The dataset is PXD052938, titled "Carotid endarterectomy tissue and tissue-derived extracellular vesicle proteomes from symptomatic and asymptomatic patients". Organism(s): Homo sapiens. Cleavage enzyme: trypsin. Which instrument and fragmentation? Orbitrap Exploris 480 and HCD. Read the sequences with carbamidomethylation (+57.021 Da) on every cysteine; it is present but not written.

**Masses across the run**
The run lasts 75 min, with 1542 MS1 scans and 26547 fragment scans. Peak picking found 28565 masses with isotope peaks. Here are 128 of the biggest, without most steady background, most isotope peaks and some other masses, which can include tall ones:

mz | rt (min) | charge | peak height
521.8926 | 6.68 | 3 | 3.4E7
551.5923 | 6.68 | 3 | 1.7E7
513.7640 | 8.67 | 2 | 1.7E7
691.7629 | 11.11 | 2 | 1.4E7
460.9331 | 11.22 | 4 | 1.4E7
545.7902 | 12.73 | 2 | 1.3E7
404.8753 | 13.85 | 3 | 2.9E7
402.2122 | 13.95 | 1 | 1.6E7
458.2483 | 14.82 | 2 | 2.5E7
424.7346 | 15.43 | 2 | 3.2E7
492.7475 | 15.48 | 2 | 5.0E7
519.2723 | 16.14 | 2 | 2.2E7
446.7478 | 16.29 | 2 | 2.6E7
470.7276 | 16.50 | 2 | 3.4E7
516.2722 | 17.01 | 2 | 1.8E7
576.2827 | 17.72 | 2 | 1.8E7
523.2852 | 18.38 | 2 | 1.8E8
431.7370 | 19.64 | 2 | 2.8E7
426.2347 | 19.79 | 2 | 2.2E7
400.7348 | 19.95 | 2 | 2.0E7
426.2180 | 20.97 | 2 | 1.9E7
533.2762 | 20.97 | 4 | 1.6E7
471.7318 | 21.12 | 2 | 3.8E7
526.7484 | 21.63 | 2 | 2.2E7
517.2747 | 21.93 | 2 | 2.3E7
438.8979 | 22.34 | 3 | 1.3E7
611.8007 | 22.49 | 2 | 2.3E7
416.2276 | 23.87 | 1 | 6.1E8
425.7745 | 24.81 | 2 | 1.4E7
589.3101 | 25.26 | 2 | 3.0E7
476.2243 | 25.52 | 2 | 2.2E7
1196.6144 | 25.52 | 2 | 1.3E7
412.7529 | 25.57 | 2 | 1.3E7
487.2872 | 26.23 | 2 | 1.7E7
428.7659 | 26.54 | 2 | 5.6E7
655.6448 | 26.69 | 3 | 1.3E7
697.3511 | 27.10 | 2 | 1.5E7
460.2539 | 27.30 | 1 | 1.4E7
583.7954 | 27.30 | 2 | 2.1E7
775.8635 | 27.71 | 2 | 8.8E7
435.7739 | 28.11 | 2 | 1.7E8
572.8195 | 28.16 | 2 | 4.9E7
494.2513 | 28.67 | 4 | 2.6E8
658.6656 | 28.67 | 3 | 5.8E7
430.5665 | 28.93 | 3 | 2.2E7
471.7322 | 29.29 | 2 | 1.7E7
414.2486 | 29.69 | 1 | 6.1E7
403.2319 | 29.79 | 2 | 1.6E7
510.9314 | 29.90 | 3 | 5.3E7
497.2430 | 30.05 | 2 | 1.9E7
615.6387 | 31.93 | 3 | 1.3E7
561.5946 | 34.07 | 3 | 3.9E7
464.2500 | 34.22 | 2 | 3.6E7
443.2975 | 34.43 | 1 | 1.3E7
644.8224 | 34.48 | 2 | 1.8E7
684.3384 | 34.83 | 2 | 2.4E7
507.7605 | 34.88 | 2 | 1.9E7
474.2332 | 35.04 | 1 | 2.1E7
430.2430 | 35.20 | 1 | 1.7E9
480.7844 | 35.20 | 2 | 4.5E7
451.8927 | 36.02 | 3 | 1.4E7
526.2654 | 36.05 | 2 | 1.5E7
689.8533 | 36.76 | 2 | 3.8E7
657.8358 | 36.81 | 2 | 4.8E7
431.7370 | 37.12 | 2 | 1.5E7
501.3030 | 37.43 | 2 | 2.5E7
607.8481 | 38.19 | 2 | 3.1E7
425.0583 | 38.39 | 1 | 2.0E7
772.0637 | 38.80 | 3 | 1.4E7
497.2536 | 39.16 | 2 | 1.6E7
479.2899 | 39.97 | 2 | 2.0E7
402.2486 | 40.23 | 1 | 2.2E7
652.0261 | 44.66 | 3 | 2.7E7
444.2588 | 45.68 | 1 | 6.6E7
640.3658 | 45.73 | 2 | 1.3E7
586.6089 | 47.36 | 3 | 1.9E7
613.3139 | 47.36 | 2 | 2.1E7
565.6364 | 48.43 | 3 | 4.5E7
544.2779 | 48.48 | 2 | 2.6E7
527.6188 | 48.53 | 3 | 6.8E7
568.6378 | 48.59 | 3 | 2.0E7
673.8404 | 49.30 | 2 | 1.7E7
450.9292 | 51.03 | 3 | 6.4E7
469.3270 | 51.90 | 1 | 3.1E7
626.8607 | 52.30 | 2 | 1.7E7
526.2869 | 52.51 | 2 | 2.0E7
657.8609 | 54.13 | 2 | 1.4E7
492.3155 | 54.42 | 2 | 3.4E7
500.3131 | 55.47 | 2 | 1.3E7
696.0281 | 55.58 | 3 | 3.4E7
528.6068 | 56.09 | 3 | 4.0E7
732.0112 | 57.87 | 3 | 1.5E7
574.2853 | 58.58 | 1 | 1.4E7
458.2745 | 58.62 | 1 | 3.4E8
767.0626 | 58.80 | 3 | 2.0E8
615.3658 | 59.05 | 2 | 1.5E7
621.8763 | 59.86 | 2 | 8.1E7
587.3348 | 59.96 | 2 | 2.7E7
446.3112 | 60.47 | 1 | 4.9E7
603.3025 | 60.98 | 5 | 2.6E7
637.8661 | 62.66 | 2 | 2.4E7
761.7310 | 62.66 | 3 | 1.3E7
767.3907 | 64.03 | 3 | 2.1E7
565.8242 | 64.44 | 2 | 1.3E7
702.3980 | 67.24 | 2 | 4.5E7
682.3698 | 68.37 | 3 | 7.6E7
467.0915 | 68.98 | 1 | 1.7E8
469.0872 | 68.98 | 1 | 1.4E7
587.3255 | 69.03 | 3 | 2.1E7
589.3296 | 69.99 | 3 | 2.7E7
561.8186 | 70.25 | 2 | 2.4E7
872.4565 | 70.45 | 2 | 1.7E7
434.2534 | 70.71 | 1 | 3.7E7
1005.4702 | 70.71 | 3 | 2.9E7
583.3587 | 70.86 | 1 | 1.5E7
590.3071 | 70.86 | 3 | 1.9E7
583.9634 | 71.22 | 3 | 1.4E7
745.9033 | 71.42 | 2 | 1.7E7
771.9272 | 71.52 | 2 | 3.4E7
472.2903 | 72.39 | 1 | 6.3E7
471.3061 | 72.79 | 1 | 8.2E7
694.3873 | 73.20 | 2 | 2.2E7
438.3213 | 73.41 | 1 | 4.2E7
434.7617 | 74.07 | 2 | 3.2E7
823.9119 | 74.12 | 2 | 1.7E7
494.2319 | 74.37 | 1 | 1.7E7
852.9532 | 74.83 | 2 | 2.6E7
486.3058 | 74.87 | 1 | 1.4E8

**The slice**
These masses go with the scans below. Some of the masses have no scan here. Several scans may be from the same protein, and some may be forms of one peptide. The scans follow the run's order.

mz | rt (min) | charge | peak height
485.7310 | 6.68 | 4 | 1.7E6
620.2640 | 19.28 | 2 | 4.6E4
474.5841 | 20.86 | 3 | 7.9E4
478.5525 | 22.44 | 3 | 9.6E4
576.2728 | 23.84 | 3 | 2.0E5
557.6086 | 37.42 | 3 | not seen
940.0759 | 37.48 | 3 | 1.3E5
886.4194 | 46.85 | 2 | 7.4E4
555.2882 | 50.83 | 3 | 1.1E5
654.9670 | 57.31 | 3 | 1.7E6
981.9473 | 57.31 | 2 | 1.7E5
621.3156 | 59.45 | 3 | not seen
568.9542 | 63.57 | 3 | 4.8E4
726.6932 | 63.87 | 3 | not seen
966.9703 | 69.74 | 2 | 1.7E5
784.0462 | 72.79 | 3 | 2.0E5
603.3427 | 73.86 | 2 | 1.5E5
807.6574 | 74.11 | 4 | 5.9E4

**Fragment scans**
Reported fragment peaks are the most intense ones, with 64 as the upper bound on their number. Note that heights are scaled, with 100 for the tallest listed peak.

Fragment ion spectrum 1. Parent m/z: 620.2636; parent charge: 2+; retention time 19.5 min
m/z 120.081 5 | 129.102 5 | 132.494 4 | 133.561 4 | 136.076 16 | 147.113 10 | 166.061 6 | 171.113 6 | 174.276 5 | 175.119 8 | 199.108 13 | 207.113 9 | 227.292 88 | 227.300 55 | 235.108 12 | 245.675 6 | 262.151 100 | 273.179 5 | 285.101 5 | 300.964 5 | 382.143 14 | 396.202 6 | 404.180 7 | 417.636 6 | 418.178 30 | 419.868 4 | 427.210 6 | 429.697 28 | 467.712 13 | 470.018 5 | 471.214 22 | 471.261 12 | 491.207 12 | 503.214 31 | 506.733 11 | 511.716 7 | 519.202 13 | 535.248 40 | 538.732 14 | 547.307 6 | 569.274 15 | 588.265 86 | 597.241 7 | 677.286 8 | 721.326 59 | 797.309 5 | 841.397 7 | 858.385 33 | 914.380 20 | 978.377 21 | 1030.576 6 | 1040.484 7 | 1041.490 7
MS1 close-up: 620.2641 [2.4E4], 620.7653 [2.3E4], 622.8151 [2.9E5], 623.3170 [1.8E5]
What each peak is: 262.151: y2, 588.265: precursor-CH4SO^2, 721.326: y6, 535.248: y5, 858.385: y7, 503.214: y8^2, 429.697: y7^2, 471.214: y8-CH4SO^2, 978.377: b8, 914.380: b8-CH4SO, 136.076: imm. Y, 382.143: b3, 538.732: y9^2, 519.202: b4, 235.108: b2, 491.207: a4, 506.733: y9-CH4SO^2, 207.113: a2, 175.119: y1, 285.101: internal-M[Oxidation]H
Possible peptides: {"YAM[Oxidation]HWGTDSR": 0.99}
Protein: Guanine nucleotide-binding protein G(I)/G(S)/G(T) subunit beta-2 (GNB2, P62879) (or a close relative)

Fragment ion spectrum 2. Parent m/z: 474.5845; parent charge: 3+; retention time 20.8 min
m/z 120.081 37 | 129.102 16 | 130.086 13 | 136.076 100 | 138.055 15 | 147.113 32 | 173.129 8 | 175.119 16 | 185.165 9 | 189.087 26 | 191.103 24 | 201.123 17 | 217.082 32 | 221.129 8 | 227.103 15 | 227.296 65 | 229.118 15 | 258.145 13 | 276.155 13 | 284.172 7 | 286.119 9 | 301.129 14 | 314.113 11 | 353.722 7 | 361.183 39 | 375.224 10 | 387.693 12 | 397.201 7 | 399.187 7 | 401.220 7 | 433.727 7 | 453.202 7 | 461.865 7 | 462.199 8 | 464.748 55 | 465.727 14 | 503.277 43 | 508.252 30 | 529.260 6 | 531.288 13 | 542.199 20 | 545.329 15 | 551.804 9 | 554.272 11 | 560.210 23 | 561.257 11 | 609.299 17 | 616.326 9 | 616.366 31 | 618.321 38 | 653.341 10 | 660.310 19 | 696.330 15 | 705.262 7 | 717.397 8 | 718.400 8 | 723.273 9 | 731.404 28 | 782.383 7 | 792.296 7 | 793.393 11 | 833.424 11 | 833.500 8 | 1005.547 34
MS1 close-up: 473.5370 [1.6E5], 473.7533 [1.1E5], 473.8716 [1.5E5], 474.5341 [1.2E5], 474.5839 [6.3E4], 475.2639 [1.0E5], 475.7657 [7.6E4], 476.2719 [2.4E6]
What each peak is: 503.277: b9^2, 1005.547: b9, 191.103: y2, 185.165: a2, 616.326: b11^2, 551.804: b10^2, 717.397: b6-NH3, 833.500: b7, 399.187: y4-H2O
Possible peptides: {"LVHRDIVGDPETA": 0.70, "something unlisted": 0.30}
Protein: Isoform 2C2A of Collagen alpha-2(VI) chain (COL6A2, P12110-2), if the peptide is right

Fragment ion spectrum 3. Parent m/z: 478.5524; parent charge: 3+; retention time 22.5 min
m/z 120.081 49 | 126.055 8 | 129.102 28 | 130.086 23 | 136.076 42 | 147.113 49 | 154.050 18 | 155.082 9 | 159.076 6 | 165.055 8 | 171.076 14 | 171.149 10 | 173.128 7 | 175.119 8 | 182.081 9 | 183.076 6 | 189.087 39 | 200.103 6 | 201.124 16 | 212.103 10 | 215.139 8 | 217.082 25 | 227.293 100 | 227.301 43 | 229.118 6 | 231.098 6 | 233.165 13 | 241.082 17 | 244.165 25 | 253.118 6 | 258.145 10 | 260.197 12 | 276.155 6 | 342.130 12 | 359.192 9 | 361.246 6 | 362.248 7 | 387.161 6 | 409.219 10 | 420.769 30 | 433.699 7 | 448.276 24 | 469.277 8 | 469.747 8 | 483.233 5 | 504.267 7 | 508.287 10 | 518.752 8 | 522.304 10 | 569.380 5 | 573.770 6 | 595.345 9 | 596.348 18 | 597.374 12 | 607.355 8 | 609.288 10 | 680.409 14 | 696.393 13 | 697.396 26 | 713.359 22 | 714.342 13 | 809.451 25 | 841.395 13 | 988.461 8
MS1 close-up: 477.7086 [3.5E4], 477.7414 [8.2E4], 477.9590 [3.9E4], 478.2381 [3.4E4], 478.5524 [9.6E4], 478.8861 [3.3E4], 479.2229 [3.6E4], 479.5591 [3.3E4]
What each peak is: 120.081: imm. F, 136.076: imm. Y, 189.087: a2, 217.082: b2, 841.395: y8, 609.288: y12^2, 182.081: y1, 988.461: y9, 253.118: y2, 573.770: y11^2
Possible peptides: {"SEASAFGASHHVAY": 0.80, "something unlisted": 0.20}
Protein: Ras-related protein R-Ras (RRAS, P10301), if the peptide is right

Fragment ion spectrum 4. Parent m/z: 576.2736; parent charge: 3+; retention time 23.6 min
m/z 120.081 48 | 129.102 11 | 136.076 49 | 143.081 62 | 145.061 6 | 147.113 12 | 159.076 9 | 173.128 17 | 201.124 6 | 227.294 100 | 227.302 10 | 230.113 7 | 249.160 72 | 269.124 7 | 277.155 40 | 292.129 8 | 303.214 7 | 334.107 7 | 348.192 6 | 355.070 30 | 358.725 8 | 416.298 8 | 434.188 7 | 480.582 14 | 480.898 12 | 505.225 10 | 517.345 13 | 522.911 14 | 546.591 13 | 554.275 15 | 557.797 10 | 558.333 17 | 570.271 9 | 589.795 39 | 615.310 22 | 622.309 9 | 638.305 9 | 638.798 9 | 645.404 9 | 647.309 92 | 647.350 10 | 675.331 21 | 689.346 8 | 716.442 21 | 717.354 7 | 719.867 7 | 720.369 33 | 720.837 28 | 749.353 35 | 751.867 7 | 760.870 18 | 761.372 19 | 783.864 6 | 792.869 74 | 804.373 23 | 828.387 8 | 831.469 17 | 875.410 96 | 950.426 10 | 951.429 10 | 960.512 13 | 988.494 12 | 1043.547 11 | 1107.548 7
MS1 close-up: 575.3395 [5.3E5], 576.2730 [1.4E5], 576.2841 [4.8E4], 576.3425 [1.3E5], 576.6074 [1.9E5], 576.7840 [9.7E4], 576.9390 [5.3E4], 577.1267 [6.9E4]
What each peak is: 647.309: y11^2, 792.869: y14^2, 143.081: b2, 120.081: imm. F, 589.795: y10^2, 749.353: y13^2, 720.837: y12^2, 615.310: y11-CH4SO^2, 716.442: y6, 761.372: y14-CH4SO^2 M+1, 760.870: y14-CH4SO^2, 831.469: y7, 554.275: y9^2, 517.345: y4, 960.512: y8, 147.113: y1, 129.102: y1-H2O, 1043.547: y9-CH4SO, 557.797: y10-CH4SO^2, 645.404: y5, 638.798: y11-NH3^2, 159.076: internal-AS, 638.305: y11-H2O^2, 570.271: precursor-H2O^3, 358.725: y6^2, 416.298: y3, 292.129: internal-SGF, 828.387: y15^2, 269.124: b4-H2O, 303.214: y2, 334.107: internal-N[Deamidated]AM[Oxidation], 230.113: b3, 1107.548: y9, 717.354: y13-CH4SO^2, 145.061: internal-SG, 783.864: y14-H2O^2
Possible peptides: {"AASGFN[Deamidated]AM[Oxidation]EDAQTLRK": 0.99}
Protein: Annexin A4 (ANXA4, P09525)

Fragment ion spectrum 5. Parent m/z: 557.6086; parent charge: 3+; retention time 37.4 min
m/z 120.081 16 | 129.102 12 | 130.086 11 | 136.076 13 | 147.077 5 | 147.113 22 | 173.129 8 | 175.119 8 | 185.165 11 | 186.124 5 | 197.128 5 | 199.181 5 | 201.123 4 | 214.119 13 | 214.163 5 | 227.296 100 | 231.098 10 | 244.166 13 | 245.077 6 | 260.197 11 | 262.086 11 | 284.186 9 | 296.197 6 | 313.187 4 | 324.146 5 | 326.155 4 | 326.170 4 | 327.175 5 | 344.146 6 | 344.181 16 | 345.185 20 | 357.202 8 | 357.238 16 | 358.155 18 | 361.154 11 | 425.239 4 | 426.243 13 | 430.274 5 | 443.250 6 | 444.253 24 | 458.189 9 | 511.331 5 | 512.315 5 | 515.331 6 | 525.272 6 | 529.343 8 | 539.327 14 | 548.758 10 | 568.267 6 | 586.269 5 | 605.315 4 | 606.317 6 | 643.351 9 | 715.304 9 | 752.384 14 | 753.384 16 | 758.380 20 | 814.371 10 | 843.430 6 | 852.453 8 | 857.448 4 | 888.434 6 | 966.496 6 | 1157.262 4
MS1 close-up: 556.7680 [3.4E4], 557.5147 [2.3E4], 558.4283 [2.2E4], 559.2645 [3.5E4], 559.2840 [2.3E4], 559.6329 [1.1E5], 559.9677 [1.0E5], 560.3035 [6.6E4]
What each peak is: 147.113: y1, 758.380: y7, 358.155: b5^2, 120.081: imm. F, 244.166: y2, 129.102: y1-H2O, 130.086: y1-NH3, 814.371: b6, 643.351: y6, 715.304: b5, 568.267: b4, 324.146: b2, 857.448: y8
Possible peptides: {"HWPFM[Oxidation]VVN[Deamidated]DAGRPK": 0.90, "HWPFM[Oxidation]VVNDAGR[Deamidated]PK": 0.10}
Protein: Heat shock cognate 71 kDa protein (HSPA8, P11142)

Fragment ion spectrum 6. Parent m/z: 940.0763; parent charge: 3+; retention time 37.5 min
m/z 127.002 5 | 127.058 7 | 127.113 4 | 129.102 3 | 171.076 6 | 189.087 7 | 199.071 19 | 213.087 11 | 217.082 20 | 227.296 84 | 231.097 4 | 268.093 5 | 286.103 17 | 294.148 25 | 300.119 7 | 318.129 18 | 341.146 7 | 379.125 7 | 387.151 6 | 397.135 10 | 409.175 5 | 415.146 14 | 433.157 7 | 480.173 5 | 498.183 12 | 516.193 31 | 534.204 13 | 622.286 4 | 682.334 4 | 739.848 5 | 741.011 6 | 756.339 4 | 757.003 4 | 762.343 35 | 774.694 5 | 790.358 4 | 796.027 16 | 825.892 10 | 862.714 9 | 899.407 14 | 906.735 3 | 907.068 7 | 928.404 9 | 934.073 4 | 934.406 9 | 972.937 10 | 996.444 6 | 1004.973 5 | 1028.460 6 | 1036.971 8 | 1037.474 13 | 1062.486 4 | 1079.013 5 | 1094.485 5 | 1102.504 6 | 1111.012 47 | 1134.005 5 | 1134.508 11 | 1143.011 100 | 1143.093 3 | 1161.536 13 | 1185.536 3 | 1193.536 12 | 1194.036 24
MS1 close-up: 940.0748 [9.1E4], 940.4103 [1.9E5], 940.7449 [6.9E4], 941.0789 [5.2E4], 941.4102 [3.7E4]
What each peak is: 1143.011: y19^2, 1111.012: y19-CH4SO^2, 516.193: b5-H2O, 294.148: y2, 1194.036: y20^2 M+1, 217.082: b2, 199.071: b2-H2O, 318.129: internal-SET, 286.103: b3-H2O, 415.146: b4-H2O, 899.407: y15^2, 1161.536: y20-CH4SO^2, 1037.474: y17^2 M+1, 534.204: b5, 1193.536: y20^2, 213.087: internal-PD, 1134.508: y19-NH3^2, 972.937: y16^2, 825.892: y14^2, 934.406: precursor-NH3^3, 1036.971: y17^2, 341.146: internal-PDQ, 433.157: b4, 300.119: internal-SET-H2O, 189.087: a2, 1028.460: y17-NH3^2, 1004.973: y17-CH4SO^2, 1094.485: y18^2, 1134.005: y19-H2O^2, 739.848: y12^2, 409.175: y3, 622.286: y5, 231.097: internal-ET, 934.073: precursor-H2O^3, 682.334: y11^2, 1062.486: y18-CH4SO^2, 129.102: y1-H2O
Possible peptides: {"ESSETPDQFM[Oxidation]TADETRNLQNVDM[Oxidation]K": 0.99}
Protein: CD44 antigen (CD44, P16070)

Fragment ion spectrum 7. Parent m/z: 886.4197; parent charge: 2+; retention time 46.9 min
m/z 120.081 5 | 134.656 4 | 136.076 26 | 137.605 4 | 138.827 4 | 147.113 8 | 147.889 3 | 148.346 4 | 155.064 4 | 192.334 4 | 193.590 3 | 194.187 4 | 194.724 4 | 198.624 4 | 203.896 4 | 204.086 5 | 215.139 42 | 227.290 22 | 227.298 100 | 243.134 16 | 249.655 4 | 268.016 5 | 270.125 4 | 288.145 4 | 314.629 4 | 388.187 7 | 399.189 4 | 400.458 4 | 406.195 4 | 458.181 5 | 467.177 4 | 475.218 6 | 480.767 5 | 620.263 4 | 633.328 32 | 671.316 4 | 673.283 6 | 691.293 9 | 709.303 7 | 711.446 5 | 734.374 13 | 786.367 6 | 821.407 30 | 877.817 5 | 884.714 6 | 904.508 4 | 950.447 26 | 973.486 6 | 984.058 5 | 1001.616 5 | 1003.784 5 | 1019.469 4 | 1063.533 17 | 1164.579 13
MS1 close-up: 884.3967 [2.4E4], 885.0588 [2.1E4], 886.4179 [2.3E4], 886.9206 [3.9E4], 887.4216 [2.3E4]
What each peak is: 215.139: a2, 633.328: y5, 821.407: y7, 136.076: imm. Y, 950.447: y8, 1063.533: y9, 243.134: b2, 1164.579: y10, 734.374: y6, 691.293: b6-H2O, 147.113: y1, 388.187: b3-H2O, 709.303: b6, 475.218: b4-H2O, 406.195: b3, 467.177: internal-YSDT
Possible peptides: {"EIYSDTLESTPM[Oxidation]LEK": 0.99}
Protein: Inositol polyphosphate-5-phosphatase A (INPP5A, Q14642)

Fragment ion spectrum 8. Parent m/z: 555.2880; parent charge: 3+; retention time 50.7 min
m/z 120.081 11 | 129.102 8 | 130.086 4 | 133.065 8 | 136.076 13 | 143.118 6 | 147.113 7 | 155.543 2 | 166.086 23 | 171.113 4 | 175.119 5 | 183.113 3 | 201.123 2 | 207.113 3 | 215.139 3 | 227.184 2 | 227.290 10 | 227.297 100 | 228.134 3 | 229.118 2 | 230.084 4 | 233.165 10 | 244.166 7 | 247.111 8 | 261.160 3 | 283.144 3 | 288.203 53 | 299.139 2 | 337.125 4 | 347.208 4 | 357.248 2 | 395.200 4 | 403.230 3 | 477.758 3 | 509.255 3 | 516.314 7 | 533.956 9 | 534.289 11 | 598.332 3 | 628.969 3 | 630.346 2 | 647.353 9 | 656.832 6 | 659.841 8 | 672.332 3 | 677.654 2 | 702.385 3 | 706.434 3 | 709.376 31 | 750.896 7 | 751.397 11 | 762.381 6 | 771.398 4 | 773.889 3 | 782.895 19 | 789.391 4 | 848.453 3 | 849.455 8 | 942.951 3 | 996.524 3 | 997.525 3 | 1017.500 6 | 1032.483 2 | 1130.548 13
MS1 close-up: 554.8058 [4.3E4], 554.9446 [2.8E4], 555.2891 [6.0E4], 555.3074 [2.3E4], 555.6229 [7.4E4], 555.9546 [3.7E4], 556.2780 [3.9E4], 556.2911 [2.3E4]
What each peak is: 288.203: y2, 709.376: y12^2, 782.895: y13^2, 751.397: y13-CH4SO^2 M+1, 534.289: precursor-CH4SO^3 M+1, 533.956: precursor-CH4SO^3, 647.353: y5, 659.841: y11^2, 247.111: b2, 516.314: y4, 750.896: y13-CH4SO^2, 1017.500: b9, 762.381: y6, 175.119: y1, 789.391: b7, 395.200: b7^2, 509.255: b9^2, 183.113: b2-CH4SO, 773.889: y13-H2O^2, 403.230: y3
Possible peptides: {"VM[Oxidation]VSRAEIDMLDIR": 0.99}
Protein: Annexin A4 (ANXA4, P09525)

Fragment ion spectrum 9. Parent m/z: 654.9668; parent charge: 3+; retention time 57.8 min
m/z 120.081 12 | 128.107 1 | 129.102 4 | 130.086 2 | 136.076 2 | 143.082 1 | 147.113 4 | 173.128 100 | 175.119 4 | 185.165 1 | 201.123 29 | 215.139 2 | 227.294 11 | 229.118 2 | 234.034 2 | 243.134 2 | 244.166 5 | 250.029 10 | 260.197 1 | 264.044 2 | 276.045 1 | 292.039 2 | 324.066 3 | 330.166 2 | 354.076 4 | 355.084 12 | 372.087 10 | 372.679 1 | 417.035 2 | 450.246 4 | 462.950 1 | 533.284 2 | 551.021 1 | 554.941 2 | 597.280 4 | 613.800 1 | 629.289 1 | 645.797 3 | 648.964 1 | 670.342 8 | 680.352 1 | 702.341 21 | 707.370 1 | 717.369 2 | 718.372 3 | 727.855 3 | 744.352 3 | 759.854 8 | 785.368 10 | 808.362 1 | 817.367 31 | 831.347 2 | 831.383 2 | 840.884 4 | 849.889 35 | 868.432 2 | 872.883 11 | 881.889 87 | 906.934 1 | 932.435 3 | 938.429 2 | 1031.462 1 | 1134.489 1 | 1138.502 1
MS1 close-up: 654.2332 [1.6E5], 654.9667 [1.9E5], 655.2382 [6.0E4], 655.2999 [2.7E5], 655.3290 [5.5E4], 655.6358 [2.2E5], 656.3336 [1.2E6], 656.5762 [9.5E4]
What each peak is: 173.128: a2, 881.889: y14^2, 849.889: y14-CH4SO^2, 817.367: y13^2, 201.123: b2, 702.341: y11^2, 120.081: imm. F, 872.883: y14-H2O^2, 785.368: y13-CH4SO^2, 670.342: y11-CH4SO^2, 759.854: y12^2, 597.280: y4, 450.246: y3, 175.119: y1, 727.855: y12-CH4SO^2, 744.352: y5, 932.435: y7, 645.797: y10^2, 229.118: internal-DI, 330.166: b3, 868.432: y7-CH4SO, 938.429: y15^2, 831.383: y6, 533.284: y4-CH4SO, 243.134: internal-LE, 215.139: internal-LE-CO, 613.800: y10-CH4SO^2, 372.679: y5^2, 1031.462: b9, 680.352: y5-CH4SO, 808.362: y13-H2O^2, 1134.489: y9, 648.964: precursor-H2O^3
Possible peptides: {"SLEDDIRSDTSFM[Oxidation]FQR": 0.99}
Protein: Annexin A4 (ANXA4, P09525)

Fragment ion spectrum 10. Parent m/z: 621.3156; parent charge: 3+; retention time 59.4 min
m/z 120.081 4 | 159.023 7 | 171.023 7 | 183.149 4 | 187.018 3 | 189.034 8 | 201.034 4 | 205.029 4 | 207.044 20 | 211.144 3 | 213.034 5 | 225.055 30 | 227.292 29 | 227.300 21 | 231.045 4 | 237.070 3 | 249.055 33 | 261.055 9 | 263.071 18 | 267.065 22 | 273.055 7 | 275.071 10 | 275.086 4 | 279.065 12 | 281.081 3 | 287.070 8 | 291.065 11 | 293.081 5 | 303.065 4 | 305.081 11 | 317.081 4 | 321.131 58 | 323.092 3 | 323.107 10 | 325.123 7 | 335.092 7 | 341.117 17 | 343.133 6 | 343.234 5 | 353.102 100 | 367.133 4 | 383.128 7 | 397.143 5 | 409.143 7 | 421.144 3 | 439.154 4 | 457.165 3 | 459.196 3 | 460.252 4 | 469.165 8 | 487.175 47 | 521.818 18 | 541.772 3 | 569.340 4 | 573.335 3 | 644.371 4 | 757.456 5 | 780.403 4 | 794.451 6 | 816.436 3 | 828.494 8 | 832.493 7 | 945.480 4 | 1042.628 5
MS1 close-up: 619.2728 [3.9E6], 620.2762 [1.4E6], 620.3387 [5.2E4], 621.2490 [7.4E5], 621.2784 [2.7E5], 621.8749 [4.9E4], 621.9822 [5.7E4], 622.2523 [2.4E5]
What each peak is: 945.480: y7, 120.081: imm. F, 780.403: b6, 816.436: y6, 541.772: y8^2
Possible peptides: {"RFN[Deamidated]TFIHEDIWNIR": 0.25, "something unlisted": 0.75}
Protein: Ribonuclease 4 (RNASE4, P34096), if the peptide is right

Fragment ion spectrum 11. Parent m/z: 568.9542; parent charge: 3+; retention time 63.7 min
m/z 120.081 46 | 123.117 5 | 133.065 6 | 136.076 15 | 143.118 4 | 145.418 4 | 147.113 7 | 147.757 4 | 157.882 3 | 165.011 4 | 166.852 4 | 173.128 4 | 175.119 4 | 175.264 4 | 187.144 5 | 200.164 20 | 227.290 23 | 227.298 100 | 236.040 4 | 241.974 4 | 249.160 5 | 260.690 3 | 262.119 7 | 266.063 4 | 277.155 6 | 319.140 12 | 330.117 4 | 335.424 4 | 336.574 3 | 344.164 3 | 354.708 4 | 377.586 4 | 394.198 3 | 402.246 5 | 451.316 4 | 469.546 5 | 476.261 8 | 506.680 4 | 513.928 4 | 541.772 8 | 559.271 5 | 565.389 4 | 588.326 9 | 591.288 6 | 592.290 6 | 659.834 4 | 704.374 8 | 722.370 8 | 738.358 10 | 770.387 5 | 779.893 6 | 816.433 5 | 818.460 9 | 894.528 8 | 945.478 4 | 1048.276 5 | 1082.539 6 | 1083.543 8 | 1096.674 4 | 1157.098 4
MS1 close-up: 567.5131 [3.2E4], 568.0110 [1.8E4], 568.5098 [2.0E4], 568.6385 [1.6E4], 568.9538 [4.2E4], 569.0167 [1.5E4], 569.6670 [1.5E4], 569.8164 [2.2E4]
What each peak is: 120.081: imm. F, 588.326: y4, 541.772: y8^2, 1083.543: y8 M+1, 722.370: y11^2, 262.119: b2, 1082.539: y8, 402.246: y3, 816.433: y6, 770.387: y12-H2O^2, 559.271: b9^2, 945.478: y7, 175.119: y1
Possible peptides: {"FNTFIHEDIWNIR": 0.99}
Protein: Ribonuclease 4 (RNASE4, P34096)

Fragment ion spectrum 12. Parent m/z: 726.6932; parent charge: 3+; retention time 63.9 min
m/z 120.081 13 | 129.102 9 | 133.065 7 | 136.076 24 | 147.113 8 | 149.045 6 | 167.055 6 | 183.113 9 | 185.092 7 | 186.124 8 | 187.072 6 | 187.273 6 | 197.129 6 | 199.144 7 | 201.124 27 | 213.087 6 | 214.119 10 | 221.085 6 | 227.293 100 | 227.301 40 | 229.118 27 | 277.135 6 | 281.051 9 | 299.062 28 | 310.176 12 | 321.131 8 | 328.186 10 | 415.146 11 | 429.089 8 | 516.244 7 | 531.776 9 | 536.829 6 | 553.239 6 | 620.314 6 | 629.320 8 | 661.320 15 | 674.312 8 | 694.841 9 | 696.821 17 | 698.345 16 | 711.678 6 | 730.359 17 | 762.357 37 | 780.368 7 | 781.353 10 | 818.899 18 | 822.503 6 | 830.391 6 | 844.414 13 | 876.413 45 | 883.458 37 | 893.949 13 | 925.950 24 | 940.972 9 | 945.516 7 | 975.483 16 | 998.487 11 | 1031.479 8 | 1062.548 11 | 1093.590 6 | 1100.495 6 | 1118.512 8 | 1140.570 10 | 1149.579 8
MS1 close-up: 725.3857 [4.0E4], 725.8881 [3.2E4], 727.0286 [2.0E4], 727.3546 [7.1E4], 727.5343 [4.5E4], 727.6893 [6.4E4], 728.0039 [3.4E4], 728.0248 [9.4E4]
What each peak is: 876.413: y15^2, 762.357: y13^2, 201.124: a2, 229.118: b2, 925.950: y16^2, 818.899: y14^2, 730.359: y13-CH4SO^2, 975.483: y17^2, 661.320: y11^2, 844.414: y15-CH4SO^2, 893.949: y16-CH4SO^2, 120.081: imm. F, 310.176: b3-H2O, 328.186: b3, 629.320: y11-CH4SO^2
Possible peptides: {"EVVVDLAMPM[Oxidation]ADGREFNLR": 0.90}
Protein: Prostacyclin synthase (PTGIS, Q16647)

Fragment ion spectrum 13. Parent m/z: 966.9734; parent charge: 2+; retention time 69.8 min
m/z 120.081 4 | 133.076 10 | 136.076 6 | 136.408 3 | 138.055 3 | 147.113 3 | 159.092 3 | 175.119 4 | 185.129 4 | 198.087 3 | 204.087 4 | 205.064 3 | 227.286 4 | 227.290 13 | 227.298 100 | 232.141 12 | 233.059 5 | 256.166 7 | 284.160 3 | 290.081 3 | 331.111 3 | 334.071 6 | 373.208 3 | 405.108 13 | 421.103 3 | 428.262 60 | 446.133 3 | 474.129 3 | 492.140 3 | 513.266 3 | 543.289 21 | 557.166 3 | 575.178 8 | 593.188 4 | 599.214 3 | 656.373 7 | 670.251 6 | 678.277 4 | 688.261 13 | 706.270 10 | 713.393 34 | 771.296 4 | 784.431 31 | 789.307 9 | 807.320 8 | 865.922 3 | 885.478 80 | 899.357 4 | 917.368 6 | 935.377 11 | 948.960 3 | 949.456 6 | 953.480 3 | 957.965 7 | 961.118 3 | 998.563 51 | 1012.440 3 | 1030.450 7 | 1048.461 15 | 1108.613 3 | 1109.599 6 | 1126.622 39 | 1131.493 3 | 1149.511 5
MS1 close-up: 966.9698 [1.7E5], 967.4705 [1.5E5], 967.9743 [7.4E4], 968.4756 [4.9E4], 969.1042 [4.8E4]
What each peak is: no ion series assigned
Possible peptides: unidentified

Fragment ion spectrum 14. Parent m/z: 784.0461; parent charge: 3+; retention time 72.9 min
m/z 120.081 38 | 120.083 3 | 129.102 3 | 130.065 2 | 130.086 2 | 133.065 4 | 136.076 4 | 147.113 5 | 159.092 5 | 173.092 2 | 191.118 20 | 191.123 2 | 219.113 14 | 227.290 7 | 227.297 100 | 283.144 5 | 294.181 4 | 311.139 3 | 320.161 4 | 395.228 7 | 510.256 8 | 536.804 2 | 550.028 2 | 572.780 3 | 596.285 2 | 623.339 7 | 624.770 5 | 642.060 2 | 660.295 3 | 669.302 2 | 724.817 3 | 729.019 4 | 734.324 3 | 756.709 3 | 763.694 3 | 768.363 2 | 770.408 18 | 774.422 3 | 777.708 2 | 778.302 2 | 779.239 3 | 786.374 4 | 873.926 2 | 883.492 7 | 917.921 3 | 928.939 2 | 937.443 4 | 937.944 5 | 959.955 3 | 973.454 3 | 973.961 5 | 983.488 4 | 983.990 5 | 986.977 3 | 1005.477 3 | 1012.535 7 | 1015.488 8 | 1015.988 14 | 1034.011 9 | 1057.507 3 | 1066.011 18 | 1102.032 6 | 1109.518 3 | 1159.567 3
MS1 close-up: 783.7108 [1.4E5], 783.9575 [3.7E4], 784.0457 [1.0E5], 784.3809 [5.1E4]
What each peak is: 120.081: imm. F, 191.118: a2, 1066.011: y17^2, 770.408: y6, 1015.988: y16^2 M+1, 219.113: b2, 1034.011: y17-CH4SO^2, 1015.488: y16^2, 510.256: y4, 395.228: y3, 623.339: y5, 1012.535: y8, 883.492: y7, 937.944: y14^2 M+1, 159.092: imm. W, 147.113: y1, 983.990: y16-CH4SO^2 M+1, 320.161: b3, 937.443: y14^2, 983.488: y16-CH4SO^2, 294.181: y2, 1159.567: y9, 660.295: b11-H2O^2, 129.102: y1-H2O, 1057.507: y17-NH3^2, 986.977: y15^2, 724.817: b12-H2O^2, 173.092: internal-AT, 777.708: precursor-H2O^3, 130.086: y1-NH3, 669.302: b11^2
Possible peptides: {"FATGVERQDWM[Oxidation]ELFIDTFK selected as M+1": 0.98}
Protein: Isoform 2C2A of Collagen alpha-2(VI) chain (COL6A2, P12110-2)

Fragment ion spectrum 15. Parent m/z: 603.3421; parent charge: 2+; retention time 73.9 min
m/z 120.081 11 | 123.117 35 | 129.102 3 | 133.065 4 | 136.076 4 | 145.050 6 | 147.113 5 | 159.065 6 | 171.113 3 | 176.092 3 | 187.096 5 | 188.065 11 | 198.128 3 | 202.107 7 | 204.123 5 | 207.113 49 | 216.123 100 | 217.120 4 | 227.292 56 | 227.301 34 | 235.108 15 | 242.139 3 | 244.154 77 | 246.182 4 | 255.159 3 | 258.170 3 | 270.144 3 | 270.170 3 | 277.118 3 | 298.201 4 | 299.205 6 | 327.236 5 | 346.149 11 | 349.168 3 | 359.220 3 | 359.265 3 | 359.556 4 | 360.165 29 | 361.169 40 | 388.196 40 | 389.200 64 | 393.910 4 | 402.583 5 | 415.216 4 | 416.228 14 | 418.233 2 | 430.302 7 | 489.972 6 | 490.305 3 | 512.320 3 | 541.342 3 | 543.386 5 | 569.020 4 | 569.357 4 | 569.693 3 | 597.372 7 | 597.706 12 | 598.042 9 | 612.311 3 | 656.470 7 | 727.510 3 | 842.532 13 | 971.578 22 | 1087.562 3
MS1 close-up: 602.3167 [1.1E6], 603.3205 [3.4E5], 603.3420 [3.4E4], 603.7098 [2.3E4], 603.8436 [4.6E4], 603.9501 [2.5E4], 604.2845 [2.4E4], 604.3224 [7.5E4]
What each peak is: 207.113: a2, 971.578: y9, 235.108: b2, 842.532: y8, 120.081: imm. F, 656.470: y6, 430.302: y4, 147.113: y1, 543.386: y5, 246.182: y2, 727.510: y7, 129.102: y1-H2O, 359.265: y3
Possible peptides: {"SFEDALLAIVK": 0.99}
Protein: Annexin A4 (ANXA4, P09525)

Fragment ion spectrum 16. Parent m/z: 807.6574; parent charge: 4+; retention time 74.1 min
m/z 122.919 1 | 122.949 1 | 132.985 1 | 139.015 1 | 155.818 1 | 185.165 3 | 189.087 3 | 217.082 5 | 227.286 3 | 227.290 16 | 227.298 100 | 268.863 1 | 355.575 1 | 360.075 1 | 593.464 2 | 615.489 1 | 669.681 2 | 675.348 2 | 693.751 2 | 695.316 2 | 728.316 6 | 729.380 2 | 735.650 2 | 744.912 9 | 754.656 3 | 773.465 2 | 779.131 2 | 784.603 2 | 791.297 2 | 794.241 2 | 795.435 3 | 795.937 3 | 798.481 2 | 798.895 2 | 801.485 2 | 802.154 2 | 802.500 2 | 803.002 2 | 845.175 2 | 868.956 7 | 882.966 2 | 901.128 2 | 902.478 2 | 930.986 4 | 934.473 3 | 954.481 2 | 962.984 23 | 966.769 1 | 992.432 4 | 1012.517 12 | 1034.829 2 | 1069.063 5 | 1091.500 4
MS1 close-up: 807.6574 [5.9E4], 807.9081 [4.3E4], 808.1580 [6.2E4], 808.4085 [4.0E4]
What each peak is: 962.984: y16^2, 1012.517: y17^2, 744.912: y12^2, 868.956: y14^2, 1069.063: y18^2, 217.082: b2, 1091.500: b10, 930.986: y16-CH4SO^2, 992.432: b9, 795.937: y13^2 M+1, 934.473: y15^2, 189.087: a2, 795.435: y13^2, 675.348: y17^3, 902.478: y15-CH4SO^2
Possible peptides: {"SELSGNFEQVIVGMM[Oxidation]TPTVLYDVQELRR": 0.85, "something unlisted": 0.15}
Protein: Annexin A4 (ANXA4, P09525)

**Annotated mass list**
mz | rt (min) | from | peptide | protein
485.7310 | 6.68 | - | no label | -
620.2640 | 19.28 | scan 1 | YAM[Oxidation]HWGTDSR | GNB2 (or a close relative)
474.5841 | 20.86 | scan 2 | LVHRDIVGDPETA (uncertain) | COL6A2, if the peptide is right
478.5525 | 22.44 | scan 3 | SEASAFGASHHVAY (uncertain) | RRAS, if the peptide is right
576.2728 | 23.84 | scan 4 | AASGFN[Deamidated]AM[Oxidation]EDAQTLRK | ANXA4
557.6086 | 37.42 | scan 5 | HWPFM[Oxidation]VVN[Deamidated]DAGRPK (site uncertain) | HSPA8
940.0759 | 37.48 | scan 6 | ESSETPDQFM[Oxidation]TADETRNLQNVDM[Oxidation]K | CD44
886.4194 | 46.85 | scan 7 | EIYSDTLESTPM[Oxidation]LEK | INPP5A
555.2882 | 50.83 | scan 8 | VM[Oxidation]VSRAEIDMLDIR | ANXA4
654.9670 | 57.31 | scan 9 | SLEDDIRSDTSFM[Oxidation]FQR | ANXA4
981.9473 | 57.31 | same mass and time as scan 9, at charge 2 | SLEDDIRSDTSFM[Oxidation]FQR | ANXA4
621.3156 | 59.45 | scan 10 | RFN[Deamidated]TFIHEDIWNIR (only a guess) | RNASE4, if the peptide is right
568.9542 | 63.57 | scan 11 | FNTFIHEDIWNIR | RNASE4
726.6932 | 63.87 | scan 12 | EVVVDLAMPM[Oxidation]ADGREFNLR | PTGIS
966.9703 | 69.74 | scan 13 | no label | -
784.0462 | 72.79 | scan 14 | FATGVERQDWM[Oxidation]ELFIDTFK selected as M+1 | COL6A2
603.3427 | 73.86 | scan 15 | SFEDALLAIVK | ANXA4
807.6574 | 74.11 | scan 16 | SELSGNFEQVIVGMM[Oxidation]TPTVLYDVQELRR | ANXA4

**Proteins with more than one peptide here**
- Scans 4, 8, 9, 15 and 16: 5 peptides of Annexin A4 (ANXA4, P09525). These scans cover residues 10-25, 70-97, 135-150, 231-241 and 271-284 of its 319 residues.